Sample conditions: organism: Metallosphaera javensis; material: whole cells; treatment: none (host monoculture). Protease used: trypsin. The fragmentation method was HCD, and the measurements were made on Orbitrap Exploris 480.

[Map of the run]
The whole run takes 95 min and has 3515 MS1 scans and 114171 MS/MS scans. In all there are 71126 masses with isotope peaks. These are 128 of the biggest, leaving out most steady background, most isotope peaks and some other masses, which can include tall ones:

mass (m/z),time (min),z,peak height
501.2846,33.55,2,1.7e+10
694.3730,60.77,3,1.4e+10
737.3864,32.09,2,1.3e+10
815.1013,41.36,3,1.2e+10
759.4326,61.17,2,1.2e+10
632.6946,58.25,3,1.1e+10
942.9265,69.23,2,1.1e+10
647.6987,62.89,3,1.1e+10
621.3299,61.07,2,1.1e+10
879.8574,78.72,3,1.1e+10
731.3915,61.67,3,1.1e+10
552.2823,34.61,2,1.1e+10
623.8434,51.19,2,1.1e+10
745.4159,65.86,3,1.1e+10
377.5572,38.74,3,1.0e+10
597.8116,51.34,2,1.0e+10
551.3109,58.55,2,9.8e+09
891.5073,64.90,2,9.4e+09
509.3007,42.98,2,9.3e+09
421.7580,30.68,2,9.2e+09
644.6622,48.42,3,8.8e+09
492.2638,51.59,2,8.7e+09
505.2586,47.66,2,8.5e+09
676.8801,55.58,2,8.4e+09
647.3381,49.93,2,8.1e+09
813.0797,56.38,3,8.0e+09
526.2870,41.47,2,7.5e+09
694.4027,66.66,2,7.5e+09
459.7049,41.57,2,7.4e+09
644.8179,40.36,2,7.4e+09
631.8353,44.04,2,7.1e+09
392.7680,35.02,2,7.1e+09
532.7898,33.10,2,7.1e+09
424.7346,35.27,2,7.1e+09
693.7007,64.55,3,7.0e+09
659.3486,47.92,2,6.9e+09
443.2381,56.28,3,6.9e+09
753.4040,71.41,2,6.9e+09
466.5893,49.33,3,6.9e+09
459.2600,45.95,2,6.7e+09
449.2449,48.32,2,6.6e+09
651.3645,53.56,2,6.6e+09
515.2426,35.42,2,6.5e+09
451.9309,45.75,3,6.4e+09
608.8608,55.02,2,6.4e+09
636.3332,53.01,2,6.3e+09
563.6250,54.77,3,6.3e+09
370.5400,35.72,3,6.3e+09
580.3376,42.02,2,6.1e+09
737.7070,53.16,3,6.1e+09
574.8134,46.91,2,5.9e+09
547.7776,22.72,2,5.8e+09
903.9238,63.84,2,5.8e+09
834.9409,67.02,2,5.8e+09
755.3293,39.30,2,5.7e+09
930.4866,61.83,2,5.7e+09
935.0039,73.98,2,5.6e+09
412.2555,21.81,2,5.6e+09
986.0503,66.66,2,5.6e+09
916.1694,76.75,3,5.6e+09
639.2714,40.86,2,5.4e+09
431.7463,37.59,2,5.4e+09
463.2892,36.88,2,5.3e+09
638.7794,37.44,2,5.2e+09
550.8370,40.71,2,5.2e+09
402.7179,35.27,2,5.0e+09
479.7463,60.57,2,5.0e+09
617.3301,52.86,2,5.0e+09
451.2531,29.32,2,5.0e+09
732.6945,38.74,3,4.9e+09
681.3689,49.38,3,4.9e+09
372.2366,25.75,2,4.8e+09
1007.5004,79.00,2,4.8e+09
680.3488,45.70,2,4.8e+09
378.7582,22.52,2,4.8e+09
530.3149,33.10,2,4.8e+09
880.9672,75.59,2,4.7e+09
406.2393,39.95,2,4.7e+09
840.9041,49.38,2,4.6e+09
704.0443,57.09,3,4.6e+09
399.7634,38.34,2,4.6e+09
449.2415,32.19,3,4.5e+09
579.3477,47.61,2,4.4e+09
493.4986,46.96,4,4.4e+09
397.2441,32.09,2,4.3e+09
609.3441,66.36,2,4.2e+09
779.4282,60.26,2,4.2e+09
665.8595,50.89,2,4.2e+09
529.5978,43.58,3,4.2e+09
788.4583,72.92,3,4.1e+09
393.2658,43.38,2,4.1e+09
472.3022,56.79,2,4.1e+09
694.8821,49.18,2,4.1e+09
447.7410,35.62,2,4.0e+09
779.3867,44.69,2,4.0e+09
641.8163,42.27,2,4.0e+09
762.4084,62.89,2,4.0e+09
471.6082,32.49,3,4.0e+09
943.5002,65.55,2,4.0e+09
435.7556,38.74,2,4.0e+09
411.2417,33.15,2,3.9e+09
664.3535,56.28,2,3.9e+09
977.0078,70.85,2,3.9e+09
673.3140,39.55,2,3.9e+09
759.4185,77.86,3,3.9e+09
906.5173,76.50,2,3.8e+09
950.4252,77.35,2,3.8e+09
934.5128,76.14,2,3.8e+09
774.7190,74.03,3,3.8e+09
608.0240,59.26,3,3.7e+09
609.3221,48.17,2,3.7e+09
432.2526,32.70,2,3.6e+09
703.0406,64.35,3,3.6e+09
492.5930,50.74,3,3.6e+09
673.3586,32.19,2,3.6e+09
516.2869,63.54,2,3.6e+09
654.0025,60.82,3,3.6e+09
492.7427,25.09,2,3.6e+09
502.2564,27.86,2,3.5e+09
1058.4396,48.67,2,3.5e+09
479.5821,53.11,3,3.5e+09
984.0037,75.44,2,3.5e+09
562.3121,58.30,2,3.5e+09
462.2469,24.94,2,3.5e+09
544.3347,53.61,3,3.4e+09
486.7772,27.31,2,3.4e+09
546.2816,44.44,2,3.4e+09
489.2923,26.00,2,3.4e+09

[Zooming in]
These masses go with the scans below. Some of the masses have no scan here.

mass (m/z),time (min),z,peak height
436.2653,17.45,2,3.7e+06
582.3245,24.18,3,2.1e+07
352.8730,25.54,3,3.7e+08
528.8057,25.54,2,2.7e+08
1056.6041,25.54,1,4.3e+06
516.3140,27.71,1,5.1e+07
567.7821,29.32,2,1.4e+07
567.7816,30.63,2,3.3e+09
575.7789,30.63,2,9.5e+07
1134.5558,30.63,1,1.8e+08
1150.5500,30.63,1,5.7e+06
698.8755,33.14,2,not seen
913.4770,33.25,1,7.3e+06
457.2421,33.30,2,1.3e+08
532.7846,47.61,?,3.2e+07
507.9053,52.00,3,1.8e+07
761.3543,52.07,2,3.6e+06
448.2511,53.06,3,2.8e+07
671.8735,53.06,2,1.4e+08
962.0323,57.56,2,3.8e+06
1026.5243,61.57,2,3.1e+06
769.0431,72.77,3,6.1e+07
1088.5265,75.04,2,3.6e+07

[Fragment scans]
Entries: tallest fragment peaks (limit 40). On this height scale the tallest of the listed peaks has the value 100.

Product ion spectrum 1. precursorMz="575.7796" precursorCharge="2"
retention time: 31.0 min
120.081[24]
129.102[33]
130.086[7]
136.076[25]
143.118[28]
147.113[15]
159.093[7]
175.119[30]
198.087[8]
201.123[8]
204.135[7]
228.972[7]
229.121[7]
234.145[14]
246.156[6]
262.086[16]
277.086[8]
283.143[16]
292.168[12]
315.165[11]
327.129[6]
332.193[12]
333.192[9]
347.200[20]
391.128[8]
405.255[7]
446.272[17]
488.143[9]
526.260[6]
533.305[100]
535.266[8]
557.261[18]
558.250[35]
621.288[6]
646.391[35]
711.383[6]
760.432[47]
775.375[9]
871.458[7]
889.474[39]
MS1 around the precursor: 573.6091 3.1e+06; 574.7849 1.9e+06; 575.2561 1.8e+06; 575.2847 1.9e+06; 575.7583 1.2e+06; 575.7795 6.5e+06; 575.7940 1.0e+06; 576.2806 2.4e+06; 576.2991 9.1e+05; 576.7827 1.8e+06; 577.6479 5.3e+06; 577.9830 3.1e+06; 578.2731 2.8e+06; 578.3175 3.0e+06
Top candidate: GGM(ox)ENISVTAR (99%)
Explained peaks: y_1 = 175.119, y_2 = 246.156, y_3 = 347.200, y_4 = 446.272, y_5 = 533.305, y_6 = 646.391, y_7 = 760.432, y_8 = 889.474, b_3 = 262.086, b_4 = 391.128, y_8-18 = 871.458, b_3-64 = 198.087, b_4-64 = 327.129, b_5-17 = 488.143, internal IS = 201.123, internal M(ox)E = 277.086, internal NIS = 315.165

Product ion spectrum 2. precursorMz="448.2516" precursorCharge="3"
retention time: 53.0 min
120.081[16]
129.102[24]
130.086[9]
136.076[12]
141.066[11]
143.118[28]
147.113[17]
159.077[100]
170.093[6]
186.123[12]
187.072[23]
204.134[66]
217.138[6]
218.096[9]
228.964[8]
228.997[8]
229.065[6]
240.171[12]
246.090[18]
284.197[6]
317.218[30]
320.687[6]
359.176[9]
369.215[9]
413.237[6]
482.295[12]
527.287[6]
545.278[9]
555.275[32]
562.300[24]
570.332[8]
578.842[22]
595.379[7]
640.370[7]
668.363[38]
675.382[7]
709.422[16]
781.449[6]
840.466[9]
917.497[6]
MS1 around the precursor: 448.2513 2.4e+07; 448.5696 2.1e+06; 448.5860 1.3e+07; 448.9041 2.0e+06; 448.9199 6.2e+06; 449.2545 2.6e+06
Top candidate: DAPK(me)ELLNMIGK (80%); or DAPKE(me)LLNMIGK (10%)
Explained peaks (top candidate): y_1 = 147.113, y_2 = 204.134, y_3 = 317.218, y_5 = 562.300, y_6 = 675.382, y_8 = 917.497, y_10^2 = 578.842, b_2 = 187.072, b_5 = 555.275, b_6 = 668.363, b_7 = 781.449, y_1-18 = 129.102, y_1-17 = 130.086, y_2-18 = 186.123, y_5-17 = 545.278, y_10-17^2 = 570.332, a_2 = 159.077, a_6 = 640.370, internal NM-28 = 218.096, internal PK(me) = 240.171, internal NM = 246.090, internal LNM = 359.176, internal PK(me)E = 369.215, internal PK(me)EL = 482.295, internal PK(me)ELL = 595.379, internal PK(me)ELLN = 709.422

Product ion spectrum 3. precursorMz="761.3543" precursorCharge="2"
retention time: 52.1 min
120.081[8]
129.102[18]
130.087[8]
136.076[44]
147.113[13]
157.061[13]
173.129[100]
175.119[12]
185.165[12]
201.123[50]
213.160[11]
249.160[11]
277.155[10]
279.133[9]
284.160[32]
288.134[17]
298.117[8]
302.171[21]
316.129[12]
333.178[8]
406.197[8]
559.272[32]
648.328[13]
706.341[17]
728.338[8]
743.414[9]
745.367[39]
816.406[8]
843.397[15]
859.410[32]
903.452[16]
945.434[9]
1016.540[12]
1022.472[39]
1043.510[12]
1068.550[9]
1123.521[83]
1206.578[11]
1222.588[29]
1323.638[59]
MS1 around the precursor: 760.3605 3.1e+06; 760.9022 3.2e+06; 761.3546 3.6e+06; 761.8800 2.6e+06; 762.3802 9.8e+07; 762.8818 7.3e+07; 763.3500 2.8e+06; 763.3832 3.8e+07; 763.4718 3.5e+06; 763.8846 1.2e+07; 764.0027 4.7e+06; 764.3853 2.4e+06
Top candidate: EWYSIHFPEADK (99%)
Explained peaks: y_1 = 147.113, y_3 = 333.178, y_5 = 559.272, y_6 = 706.341, y_7 = 843.397, y_9 = 1043.510, y_10 = 1206.578, b_2 = 316.129, y_1-18 = 129.102, y_1-17 = 130.087, b_2-18 = 298.117, b_7-18 = 945.434, a_2 = 288.134, imm. F = 120.081, imm. Y = 136.076

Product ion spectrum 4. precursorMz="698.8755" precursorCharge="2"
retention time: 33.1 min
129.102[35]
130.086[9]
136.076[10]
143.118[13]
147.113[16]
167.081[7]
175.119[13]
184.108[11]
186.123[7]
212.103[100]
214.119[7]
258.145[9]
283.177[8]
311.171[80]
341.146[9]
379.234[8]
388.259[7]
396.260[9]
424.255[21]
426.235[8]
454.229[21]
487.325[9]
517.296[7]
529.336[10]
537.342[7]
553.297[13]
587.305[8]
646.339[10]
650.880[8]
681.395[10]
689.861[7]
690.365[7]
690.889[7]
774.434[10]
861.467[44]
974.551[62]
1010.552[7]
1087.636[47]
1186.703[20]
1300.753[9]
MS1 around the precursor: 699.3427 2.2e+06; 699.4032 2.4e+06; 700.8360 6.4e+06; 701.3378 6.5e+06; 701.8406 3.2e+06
Top candidate: unassigned

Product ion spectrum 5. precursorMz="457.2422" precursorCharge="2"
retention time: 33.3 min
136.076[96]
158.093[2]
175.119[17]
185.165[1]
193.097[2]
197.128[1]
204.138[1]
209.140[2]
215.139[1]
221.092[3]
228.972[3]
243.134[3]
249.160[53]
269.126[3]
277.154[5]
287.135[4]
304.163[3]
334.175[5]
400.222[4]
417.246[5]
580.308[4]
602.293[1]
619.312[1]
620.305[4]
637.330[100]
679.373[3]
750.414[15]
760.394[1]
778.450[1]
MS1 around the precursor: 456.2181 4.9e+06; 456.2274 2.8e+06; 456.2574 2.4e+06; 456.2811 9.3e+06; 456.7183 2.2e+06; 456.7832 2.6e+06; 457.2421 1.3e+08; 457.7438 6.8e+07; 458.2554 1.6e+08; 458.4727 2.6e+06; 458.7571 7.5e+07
Top candidate: YIGYLER (99%)
Explained peaks: y_1 = 175.119, y_2 = 304.163, y_3 = 417.246, y_4 = 580.308, y_5 = 637.330, y_6 = 750.414, b_2 = 277.154, b_3 = 334.175, y_1-17 = 158.093, y_2-17 = 287.135, y_3-17 = 400.222, y_5-17 = 620.305, a_2 = 249.160, internal GY-28 = 193.097, internal LE-28 = 215.139, internal GY = 221.092, internal LE = 243.134, imm. Y = 136.076

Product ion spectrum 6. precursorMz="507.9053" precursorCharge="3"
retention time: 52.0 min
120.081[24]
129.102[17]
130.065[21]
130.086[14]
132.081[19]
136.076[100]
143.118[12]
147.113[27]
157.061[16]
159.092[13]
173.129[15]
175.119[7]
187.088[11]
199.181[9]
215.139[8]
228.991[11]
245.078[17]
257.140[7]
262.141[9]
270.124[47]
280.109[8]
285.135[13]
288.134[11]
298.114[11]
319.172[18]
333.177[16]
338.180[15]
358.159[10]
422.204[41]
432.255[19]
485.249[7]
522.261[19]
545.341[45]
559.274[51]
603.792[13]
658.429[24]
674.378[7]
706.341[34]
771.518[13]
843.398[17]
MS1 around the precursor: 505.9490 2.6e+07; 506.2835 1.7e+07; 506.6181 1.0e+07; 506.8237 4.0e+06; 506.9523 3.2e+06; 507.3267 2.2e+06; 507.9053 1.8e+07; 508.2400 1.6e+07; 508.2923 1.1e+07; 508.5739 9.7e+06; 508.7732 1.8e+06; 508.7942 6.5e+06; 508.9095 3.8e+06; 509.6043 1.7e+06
Same neutral mass as scan 3, at another charge and at about the same time. The peaks in common include scan 3's y_1, y_3, y_5, y_6 and y_7.
Top candidate: EWYSIHFPEADK (99%)
Explained peaks: y_1 = 147.113, y_2 = 262.141, y_3 = 333.177, y_5 = 559.274, y_6 = 706.341, y_7 = 843.398, y_7^2 = 422.204, y_9^2 = 522.261, y_10^2 = 603.792, y_1-18 = 129.102, y_1-17 = 130.086, a_2 = 288.134, internal HF-28 = 257.140, internal HF = 285.135, internal SIH = 338.180, internal SIHF = 485.249, imm. F = 120.081, imm. Y = 136.076, imm. W = 159.092

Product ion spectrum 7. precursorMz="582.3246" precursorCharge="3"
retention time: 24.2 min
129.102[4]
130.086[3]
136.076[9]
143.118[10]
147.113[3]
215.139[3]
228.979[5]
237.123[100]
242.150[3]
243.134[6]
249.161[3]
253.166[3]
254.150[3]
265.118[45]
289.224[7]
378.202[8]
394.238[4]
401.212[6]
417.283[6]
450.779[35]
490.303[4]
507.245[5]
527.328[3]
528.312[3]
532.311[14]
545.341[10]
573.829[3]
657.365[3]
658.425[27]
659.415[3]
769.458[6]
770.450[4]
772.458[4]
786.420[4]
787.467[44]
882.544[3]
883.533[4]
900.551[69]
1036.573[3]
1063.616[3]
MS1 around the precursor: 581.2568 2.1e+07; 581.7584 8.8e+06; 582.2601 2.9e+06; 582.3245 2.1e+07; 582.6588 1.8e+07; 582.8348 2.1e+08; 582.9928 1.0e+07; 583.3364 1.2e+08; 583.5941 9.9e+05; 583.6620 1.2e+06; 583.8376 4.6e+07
Top candidate: LK(me)AYPLSTAEQKPER (35%); or other (65%)
Explained peaks: y_3 = 401.212, y_5 = 657.365, b_4 = 490.303, b_7 = 787.467, b_7^2 = 394.238, b_7-18 = 769.458, imm. Y = 136.076

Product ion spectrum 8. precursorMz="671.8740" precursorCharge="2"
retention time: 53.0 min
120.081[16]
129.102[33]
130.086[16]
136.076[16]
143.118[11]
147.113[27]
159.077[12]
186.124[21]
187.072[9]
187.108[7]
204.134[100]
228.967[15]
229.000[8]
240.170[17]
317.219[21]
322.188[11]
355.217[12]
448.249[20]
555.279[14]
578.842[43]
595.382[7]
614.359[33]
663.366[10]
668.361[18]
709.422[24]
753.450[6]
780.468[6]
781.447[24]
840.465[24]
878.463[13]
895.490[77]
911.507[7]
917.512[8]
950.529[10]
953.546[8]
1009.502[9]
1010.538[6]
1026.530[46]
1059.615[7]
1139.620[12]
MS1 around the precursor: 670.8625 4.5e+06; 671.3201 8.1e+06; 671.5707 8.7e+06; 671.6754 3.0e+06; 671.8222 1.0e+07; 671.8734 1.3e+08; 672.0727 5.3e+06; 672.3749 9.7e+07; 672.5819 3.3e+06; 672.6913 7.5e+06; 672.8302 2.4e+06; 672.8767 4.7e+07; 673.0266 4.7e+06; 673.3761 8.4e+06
Top candidate: DAPK(me)ELLNMIGK (90%)
Explained peaks: y_1 = 147.113, y_2 = 204.134, y_3 = 317.219, y_8 = 917.512, y_9 = 1059.615, y_10^2 = 578.842, y_11^2 = 614.359, b_2 = 187.072, b_5 = 555.279, b_6 = 668.361, b_7 = 781.447, b_8 = 895.490, b_8^2 = 448.249, b_9 = 1026.530, b_10 = 1139.620, y_1-18 = 129.102, y_1-17 = 130.086, y_2-18 = 186.124, y_2-17 = 187.108, b_8-17 = 878.463, b_9-17 = 1009.502, a_2 = 159.077, a_7 = 753.450, precursor-17^2 = 663.366, internal PK(me) = 240.170, internal PK(me)ELL = 595.382, internal PK(me)ELLN = 709.422

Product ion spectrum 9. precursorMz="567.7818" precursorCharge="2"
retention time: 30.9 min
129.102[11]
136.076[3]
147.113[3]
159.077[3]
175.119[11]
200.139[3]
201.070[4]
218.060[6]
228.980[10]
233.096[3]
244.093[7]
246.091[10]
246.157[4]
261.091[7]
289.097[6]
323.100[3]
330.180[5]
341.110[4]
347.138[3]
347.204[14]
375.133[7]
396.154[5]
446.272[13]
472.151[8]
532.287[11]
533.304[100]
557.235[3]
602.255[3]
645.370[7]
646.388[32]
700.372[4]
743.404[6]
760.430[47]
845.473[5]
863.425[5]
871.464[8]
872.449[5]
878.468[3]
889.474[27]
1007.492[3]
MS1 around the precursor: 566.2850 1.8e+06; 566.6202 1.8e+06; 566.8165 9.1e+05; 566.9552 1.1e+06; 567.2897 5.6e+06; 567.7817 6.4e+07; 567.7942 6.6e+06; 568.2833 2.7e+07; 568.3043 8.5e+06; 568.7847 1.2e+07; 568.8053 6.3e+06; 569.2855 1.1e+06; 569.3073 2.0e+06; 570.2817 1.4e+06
Relative to scan 1, this peptide measures about 16.00 Da lighter. Shared peaks include that scan's y_1, y_2, y_3, y_4, y_5, y_6, y_7 and y_8. Moved by the same mass: scan 1's b_3 to 246.091, b_4 to 375.133.
Top candidate: GGMENISVTAR (99%)
Explained peaks: y_1 = 175.119, y_2 = 246.157, y_3 = 347.204, y_4 = 446.272, y_5 = 533.304, y_6 = 646.388, y_7 = 760.430, y_8 = 889.474, b_3 = 246.091, b_4 = 375.133, b_6 = 602.255, y_3-17 = 330.180, y_7-17 = 743.404, y_8-18 = 871.464, y_8-17 = 872.449, b_5-17 = 472.151, a_4 = 347.138, internal ME-28 = 233.096, internal EN = 244.093, internal ME = 261.091

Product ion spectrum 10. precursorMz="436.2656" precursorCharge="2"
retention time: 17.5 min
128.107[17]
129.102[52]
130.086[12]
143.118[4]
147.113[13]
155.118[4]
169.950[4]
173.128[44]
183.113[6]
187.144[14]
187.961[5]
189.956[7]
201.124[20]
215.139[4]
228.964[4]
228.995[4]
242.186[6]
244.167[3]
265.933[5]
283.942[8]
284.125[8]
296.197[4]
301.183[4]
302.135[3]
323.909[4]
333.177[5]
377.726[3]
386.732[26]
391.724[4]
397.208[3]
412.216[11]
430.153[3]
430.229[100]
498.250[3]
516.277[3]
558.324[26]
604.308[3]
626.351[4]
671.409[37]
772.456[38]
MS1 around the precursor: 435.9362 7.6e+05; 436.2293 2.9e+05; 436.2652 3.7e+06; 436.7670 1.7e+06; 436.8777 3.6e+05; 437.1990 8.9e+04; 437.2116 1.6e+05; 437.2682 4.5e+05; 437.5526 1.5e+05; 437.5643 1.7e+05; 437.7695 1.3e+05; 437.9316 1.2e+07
Top candidate: VTLKPGEK (99%)
Explained peaks: y_1 = 147.113, y_3 = 333.177, y_4 = 430.229, y_5 = 558.324, y_6 = 671.409, y_7 = 772.456, y_7^2 = 386.732, b_2 = 201.124, y_1-18 = 129.102, y_1-17 = 130.086, y_4-18 = 412.216, y_7-18^2 = 377.726, b_2-18 = 183.113, b_3-18 = 296.197, a_2 = 173.128, internal TL-28 = 187.144, internal TL = 215.139, internal LK = 242.186, internal PGE = 284.125

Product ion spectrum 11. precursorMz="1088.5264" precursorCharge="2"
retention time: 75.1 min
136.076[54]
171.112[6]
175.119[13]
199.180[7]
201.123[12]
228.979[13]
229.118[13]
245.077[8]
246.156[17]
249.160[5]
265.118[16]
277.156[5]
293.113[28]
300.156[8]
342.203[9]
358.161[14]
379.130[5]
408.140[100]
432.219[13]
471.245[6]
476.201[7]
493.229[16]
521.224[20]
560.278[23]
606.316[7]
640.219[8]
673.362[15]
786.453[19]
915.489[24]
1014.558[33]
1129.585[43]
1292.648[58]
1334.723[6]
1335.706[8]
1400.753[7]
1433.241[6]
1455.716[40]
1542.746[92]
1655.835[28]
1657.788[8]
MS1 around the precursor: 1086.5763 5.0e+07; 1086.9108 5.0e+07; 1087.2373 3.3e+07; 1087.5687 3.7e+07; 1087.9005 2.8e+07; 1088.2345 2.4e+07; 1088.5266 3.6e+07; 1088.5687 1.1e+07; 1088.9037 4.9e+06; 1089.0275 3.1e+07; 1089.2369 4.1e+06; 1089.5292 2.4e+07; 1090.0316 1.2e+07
Top candidate: YEDLLSYYDVELIQGEAR (99%)
Explained peaks: y_1 = 175.119, y_2 = 246.156, y_4 = 432.219, y_5 = 560.278, y_6 = 673.362, y_7 = 786.453, y_8 = 915.489, y_9 = 1014.558, y_10 = 1129.585, y_11 = 1292.648, y_12 = 1455.716, y_13 = 1542.746, y_14 = 1655.835, b_2 = 293.113, b_3 = 408.140, b_4 = 521.224, a_2 = 265.118, a_4 = 493.229, internal LS = 201.123, internal DL = 229.118, internal ED = 245.077, internal DLL = 342.203, internal EDL = 358.161, internal EDLL = 471.245, imm. Y = 136.076

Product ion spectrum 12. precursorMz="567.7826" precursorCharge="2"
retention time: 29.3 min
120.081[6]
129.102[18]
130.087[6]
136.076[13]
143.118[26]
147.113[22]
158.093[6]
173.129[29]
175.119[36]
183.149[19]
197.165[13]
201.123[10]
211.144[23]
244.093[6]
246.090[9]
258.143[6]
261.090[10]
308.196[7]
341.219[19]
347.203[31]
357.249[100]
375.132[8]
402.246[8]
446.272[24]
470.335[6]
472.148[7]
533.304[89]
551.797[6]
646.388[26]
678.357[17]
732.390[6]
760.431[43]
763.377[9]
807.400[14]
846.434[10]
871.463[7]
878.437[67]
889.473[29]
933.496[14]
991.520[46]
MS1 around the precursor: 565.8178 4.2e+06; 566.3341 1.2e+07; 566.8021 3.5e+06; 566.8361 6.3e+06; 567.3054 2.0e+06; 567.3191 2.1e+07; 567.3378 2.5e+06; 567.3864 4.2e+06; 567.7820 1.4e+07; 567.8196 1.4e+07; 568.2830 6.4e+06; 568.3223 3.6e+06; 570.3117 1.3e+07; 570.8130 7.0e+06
The same precursor as scan 9, but 2 min earlier. Shared peaks include scan 9's b_4, y_1, y_3, y_4, y_5, y_6, y_7 and y_8.
Top candidate: GGMENISVTAR (99%)
Explained peaks: y_1 = 175.119, y_3 = 347.203, y_4 = 446.272, y_5 = 533.304, y_6 = 646.388, y_7 = 760.431, y_8 = 889.473, b_3 = 246.090, b_4 = 375.132, y_1-17 = 158.093, y_8-18 = 871.463, b_5-17 = 472.148

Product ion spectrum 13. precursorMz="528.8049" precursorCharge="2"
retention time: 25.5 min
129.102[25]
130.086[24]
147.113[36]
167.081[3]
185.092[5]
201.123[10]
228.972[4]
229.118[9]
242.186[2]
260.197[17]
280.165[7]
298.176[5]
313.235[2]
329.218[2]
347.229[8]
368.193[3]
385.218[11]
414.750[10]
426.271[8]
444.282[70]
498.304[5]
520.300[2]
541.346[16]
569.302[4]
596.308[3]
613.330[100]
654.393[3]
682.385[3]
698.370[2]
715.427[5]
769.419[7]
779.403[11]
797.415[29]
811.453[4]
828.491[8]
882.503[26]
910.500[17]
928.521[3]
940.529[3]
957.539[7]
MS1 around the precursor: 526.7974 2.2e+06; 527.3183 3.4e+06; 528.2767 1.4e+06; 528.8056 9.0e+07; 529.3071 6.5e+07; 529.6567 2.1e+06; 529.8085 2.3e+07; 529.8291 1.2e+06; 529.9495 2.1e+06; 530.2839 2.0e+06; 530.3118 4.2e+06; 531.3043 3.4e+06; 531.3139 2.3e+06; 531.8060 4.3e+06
Top candidate: VEIRDPSLK (98%)
Explained peaks: y_1 = 147.113, y_2 = 260.197, y_3 = 347.229, y_4 = 444.282, y_7 = 828.491, y_7^2 = 414.750, y_8 = 957.539, b_2 = 229.118, b_4 = 498.304, b_5 = 613.330, b_7 = 797.415, b_8 = 910.500, y_1-18 = 129.102, y_1-17 = 130.086, y_2-18 = 242.186, y_3-18 = 329.218, y_4-18 = 426.271, b_5-17 = 596.308, b_7-18 = 779.403, a_2 = 201.123, a_7 = 769.419, a_8 = 882.503, internal PS-18 = 167.081, internal PS = 185.092, internal PSL-18 = 280.165, internal PSL = 298.176, internal IRD = 385.218

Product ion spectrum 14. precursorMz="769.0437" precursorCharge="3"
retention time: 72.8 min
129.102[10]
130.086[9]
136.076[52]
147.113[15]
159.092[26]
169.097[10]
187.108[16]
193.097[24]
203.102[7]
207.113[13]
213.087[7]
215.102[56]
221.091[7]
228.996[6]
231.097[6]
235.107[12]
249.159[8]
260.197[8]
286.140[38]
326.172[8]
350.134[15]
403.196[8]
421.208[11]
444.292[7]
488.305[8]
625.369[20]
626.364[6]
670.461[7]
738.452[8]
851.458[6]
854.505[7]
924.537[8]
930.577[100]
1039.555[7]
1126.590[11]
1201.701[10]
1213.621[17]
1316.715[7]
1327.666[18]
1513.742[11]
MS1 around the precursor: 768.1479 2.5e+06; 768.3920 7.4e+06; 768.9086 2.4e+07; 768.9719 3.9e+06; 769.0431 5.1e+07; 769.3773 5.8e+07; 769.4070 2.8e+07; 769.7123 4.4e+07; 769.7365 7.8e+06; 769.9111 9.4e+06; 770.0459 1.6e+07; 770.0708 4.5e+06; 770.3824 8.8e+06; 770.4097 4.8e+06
Top candidate: VDAYLTEWNSSDWIHEVIK (99%)
Explained peaks: y_1 = 147.113, y_2 = 260.197, y_4 = 488.305, y_5 = 625.369, y_6 = 738.452, y_7 = 924.537, y_8 = 1039.555, y_9 = 1126.590, y_10 = 1213.621, y_11 = 1327.666, y_12 = 1513.742, b_2 = 215.102, b_3 = 286.140, y_1-18 = 129.102, y_1-17 = 130.086, a_2 = 187.108, internal TE-28 = 203.102, internal AY-28 = 207.113, internal TE-18 = 213.087, internal TE = 231.097, internal AY = 235.107, internal DAY = 350.134, imm. Y = 136.076, imm. W = 159.092

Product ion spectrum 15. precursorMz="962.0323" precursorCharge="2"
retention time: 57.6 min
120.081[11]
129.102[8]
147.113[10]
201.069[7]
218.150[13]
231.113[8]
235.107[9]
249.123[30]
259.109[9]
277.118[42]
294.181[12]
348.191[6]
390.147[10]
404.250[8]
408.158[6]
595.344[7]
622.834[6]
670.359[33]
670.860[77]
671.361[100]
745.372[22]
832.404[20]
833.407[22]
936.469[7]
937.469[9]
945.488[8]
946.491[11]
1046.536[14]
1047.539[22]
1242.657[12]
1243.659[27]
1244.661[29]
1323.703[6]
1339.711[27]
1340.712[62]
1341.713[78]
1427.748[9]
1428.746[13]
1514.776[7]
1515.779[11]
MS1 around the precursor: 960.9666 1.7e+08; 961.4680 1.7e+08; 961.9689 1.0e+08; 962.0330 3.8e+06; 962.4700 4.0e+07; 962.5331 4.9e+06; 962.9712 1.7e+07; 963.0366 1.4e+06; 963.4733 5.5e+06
Top candidate: YALLSVSADKPITFNVGK (60%); or other (40%)
Explained peaks: y_1 = 147.113, b_2 = 235.107, b_3 = 348.191, y_1-18 = 129.102, imm. F = 120.081
Likely co-fragmented peptide: EFMSSPPVTLSPEDSVAK [z=2] - y_2 = 218.150, b_2 = 277.118, y_4 = 404.250, b_3 = 408.158, y_7 = 745.372, y_8 = 832.404, y_9 = 945.488, y_10 = 1046.536, y_12 = 1242.657, y_13 = 1339.711

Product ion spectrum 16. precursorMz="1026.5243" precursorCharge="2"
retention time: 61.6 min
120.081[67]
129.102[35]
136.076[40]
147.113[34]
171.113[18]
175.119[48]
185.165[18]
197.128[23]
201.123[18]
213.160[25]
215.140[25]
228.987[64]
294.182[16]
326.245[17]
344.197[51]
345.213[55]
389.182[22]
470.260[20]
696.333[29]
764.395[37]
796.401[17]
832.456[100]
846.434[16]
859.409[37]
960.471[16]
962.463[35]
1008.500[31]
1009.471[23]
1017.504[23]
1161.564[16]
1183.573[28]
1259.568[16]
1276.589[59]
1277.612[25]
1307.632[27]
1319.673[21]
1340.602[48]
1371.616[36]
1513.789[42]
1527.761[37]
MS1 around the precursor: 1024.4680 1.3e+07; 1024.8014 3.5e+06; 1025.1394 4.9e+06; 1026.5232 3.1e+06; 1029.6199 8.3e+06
Top candidate: DIAEATKRVSAMLNEFTR (30%); or GIVANNSAHLGAAIDIDASDK (10%); or other (60%)
Explained peaks (top candidate): y_1 = 175.119, a_2 = 201.123, imm. F = 120.081

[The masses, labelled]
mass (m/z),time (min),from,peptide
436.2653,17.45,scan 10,VTLKPGEK
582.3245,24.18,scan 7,LK(me)AYPLSTAEQKPER (only a guess)
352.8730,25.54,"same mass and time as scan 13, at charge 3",VEIRDPSLK
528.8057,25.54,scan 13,VEIRDPSLK
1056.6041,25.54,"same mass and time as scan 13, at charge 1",VEIRDPSLK
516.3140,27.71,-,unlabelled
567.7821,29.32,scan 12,GGMENISVTAR
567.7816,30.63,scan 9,GGMENISVTAR
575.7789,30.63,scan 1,GGM(ox)ENISVTAR
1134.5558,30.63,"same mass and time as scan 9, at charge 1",GGMENISVTAR
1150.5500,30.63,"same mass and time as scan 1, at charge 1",GGM(ox)ENISVTAR
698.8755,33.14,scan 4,unlabelled
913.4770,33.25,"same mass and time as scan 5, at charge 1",YIGYLER
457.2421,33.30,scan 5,YIGYLER
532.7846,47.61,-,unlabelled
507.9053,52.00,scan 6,EWYSIHFPEADK
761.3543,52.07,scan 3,EWYSIHFPEADK
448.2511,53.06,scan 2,DAPK(me)ELLNMIGK (site uncertain)
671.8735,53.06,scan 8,DAPK(me)ELLNMIGK
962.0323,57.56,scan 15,YALLSVSADKPITFNVGK (uncertain)
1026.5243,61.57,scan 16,DIAEATKRVSAMLNEFTR (only a guess)
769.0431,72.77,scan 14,VDAYLTEWNSSDWIHEVIK
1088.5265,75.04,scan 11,YEDLLSYYDVELIQGEAR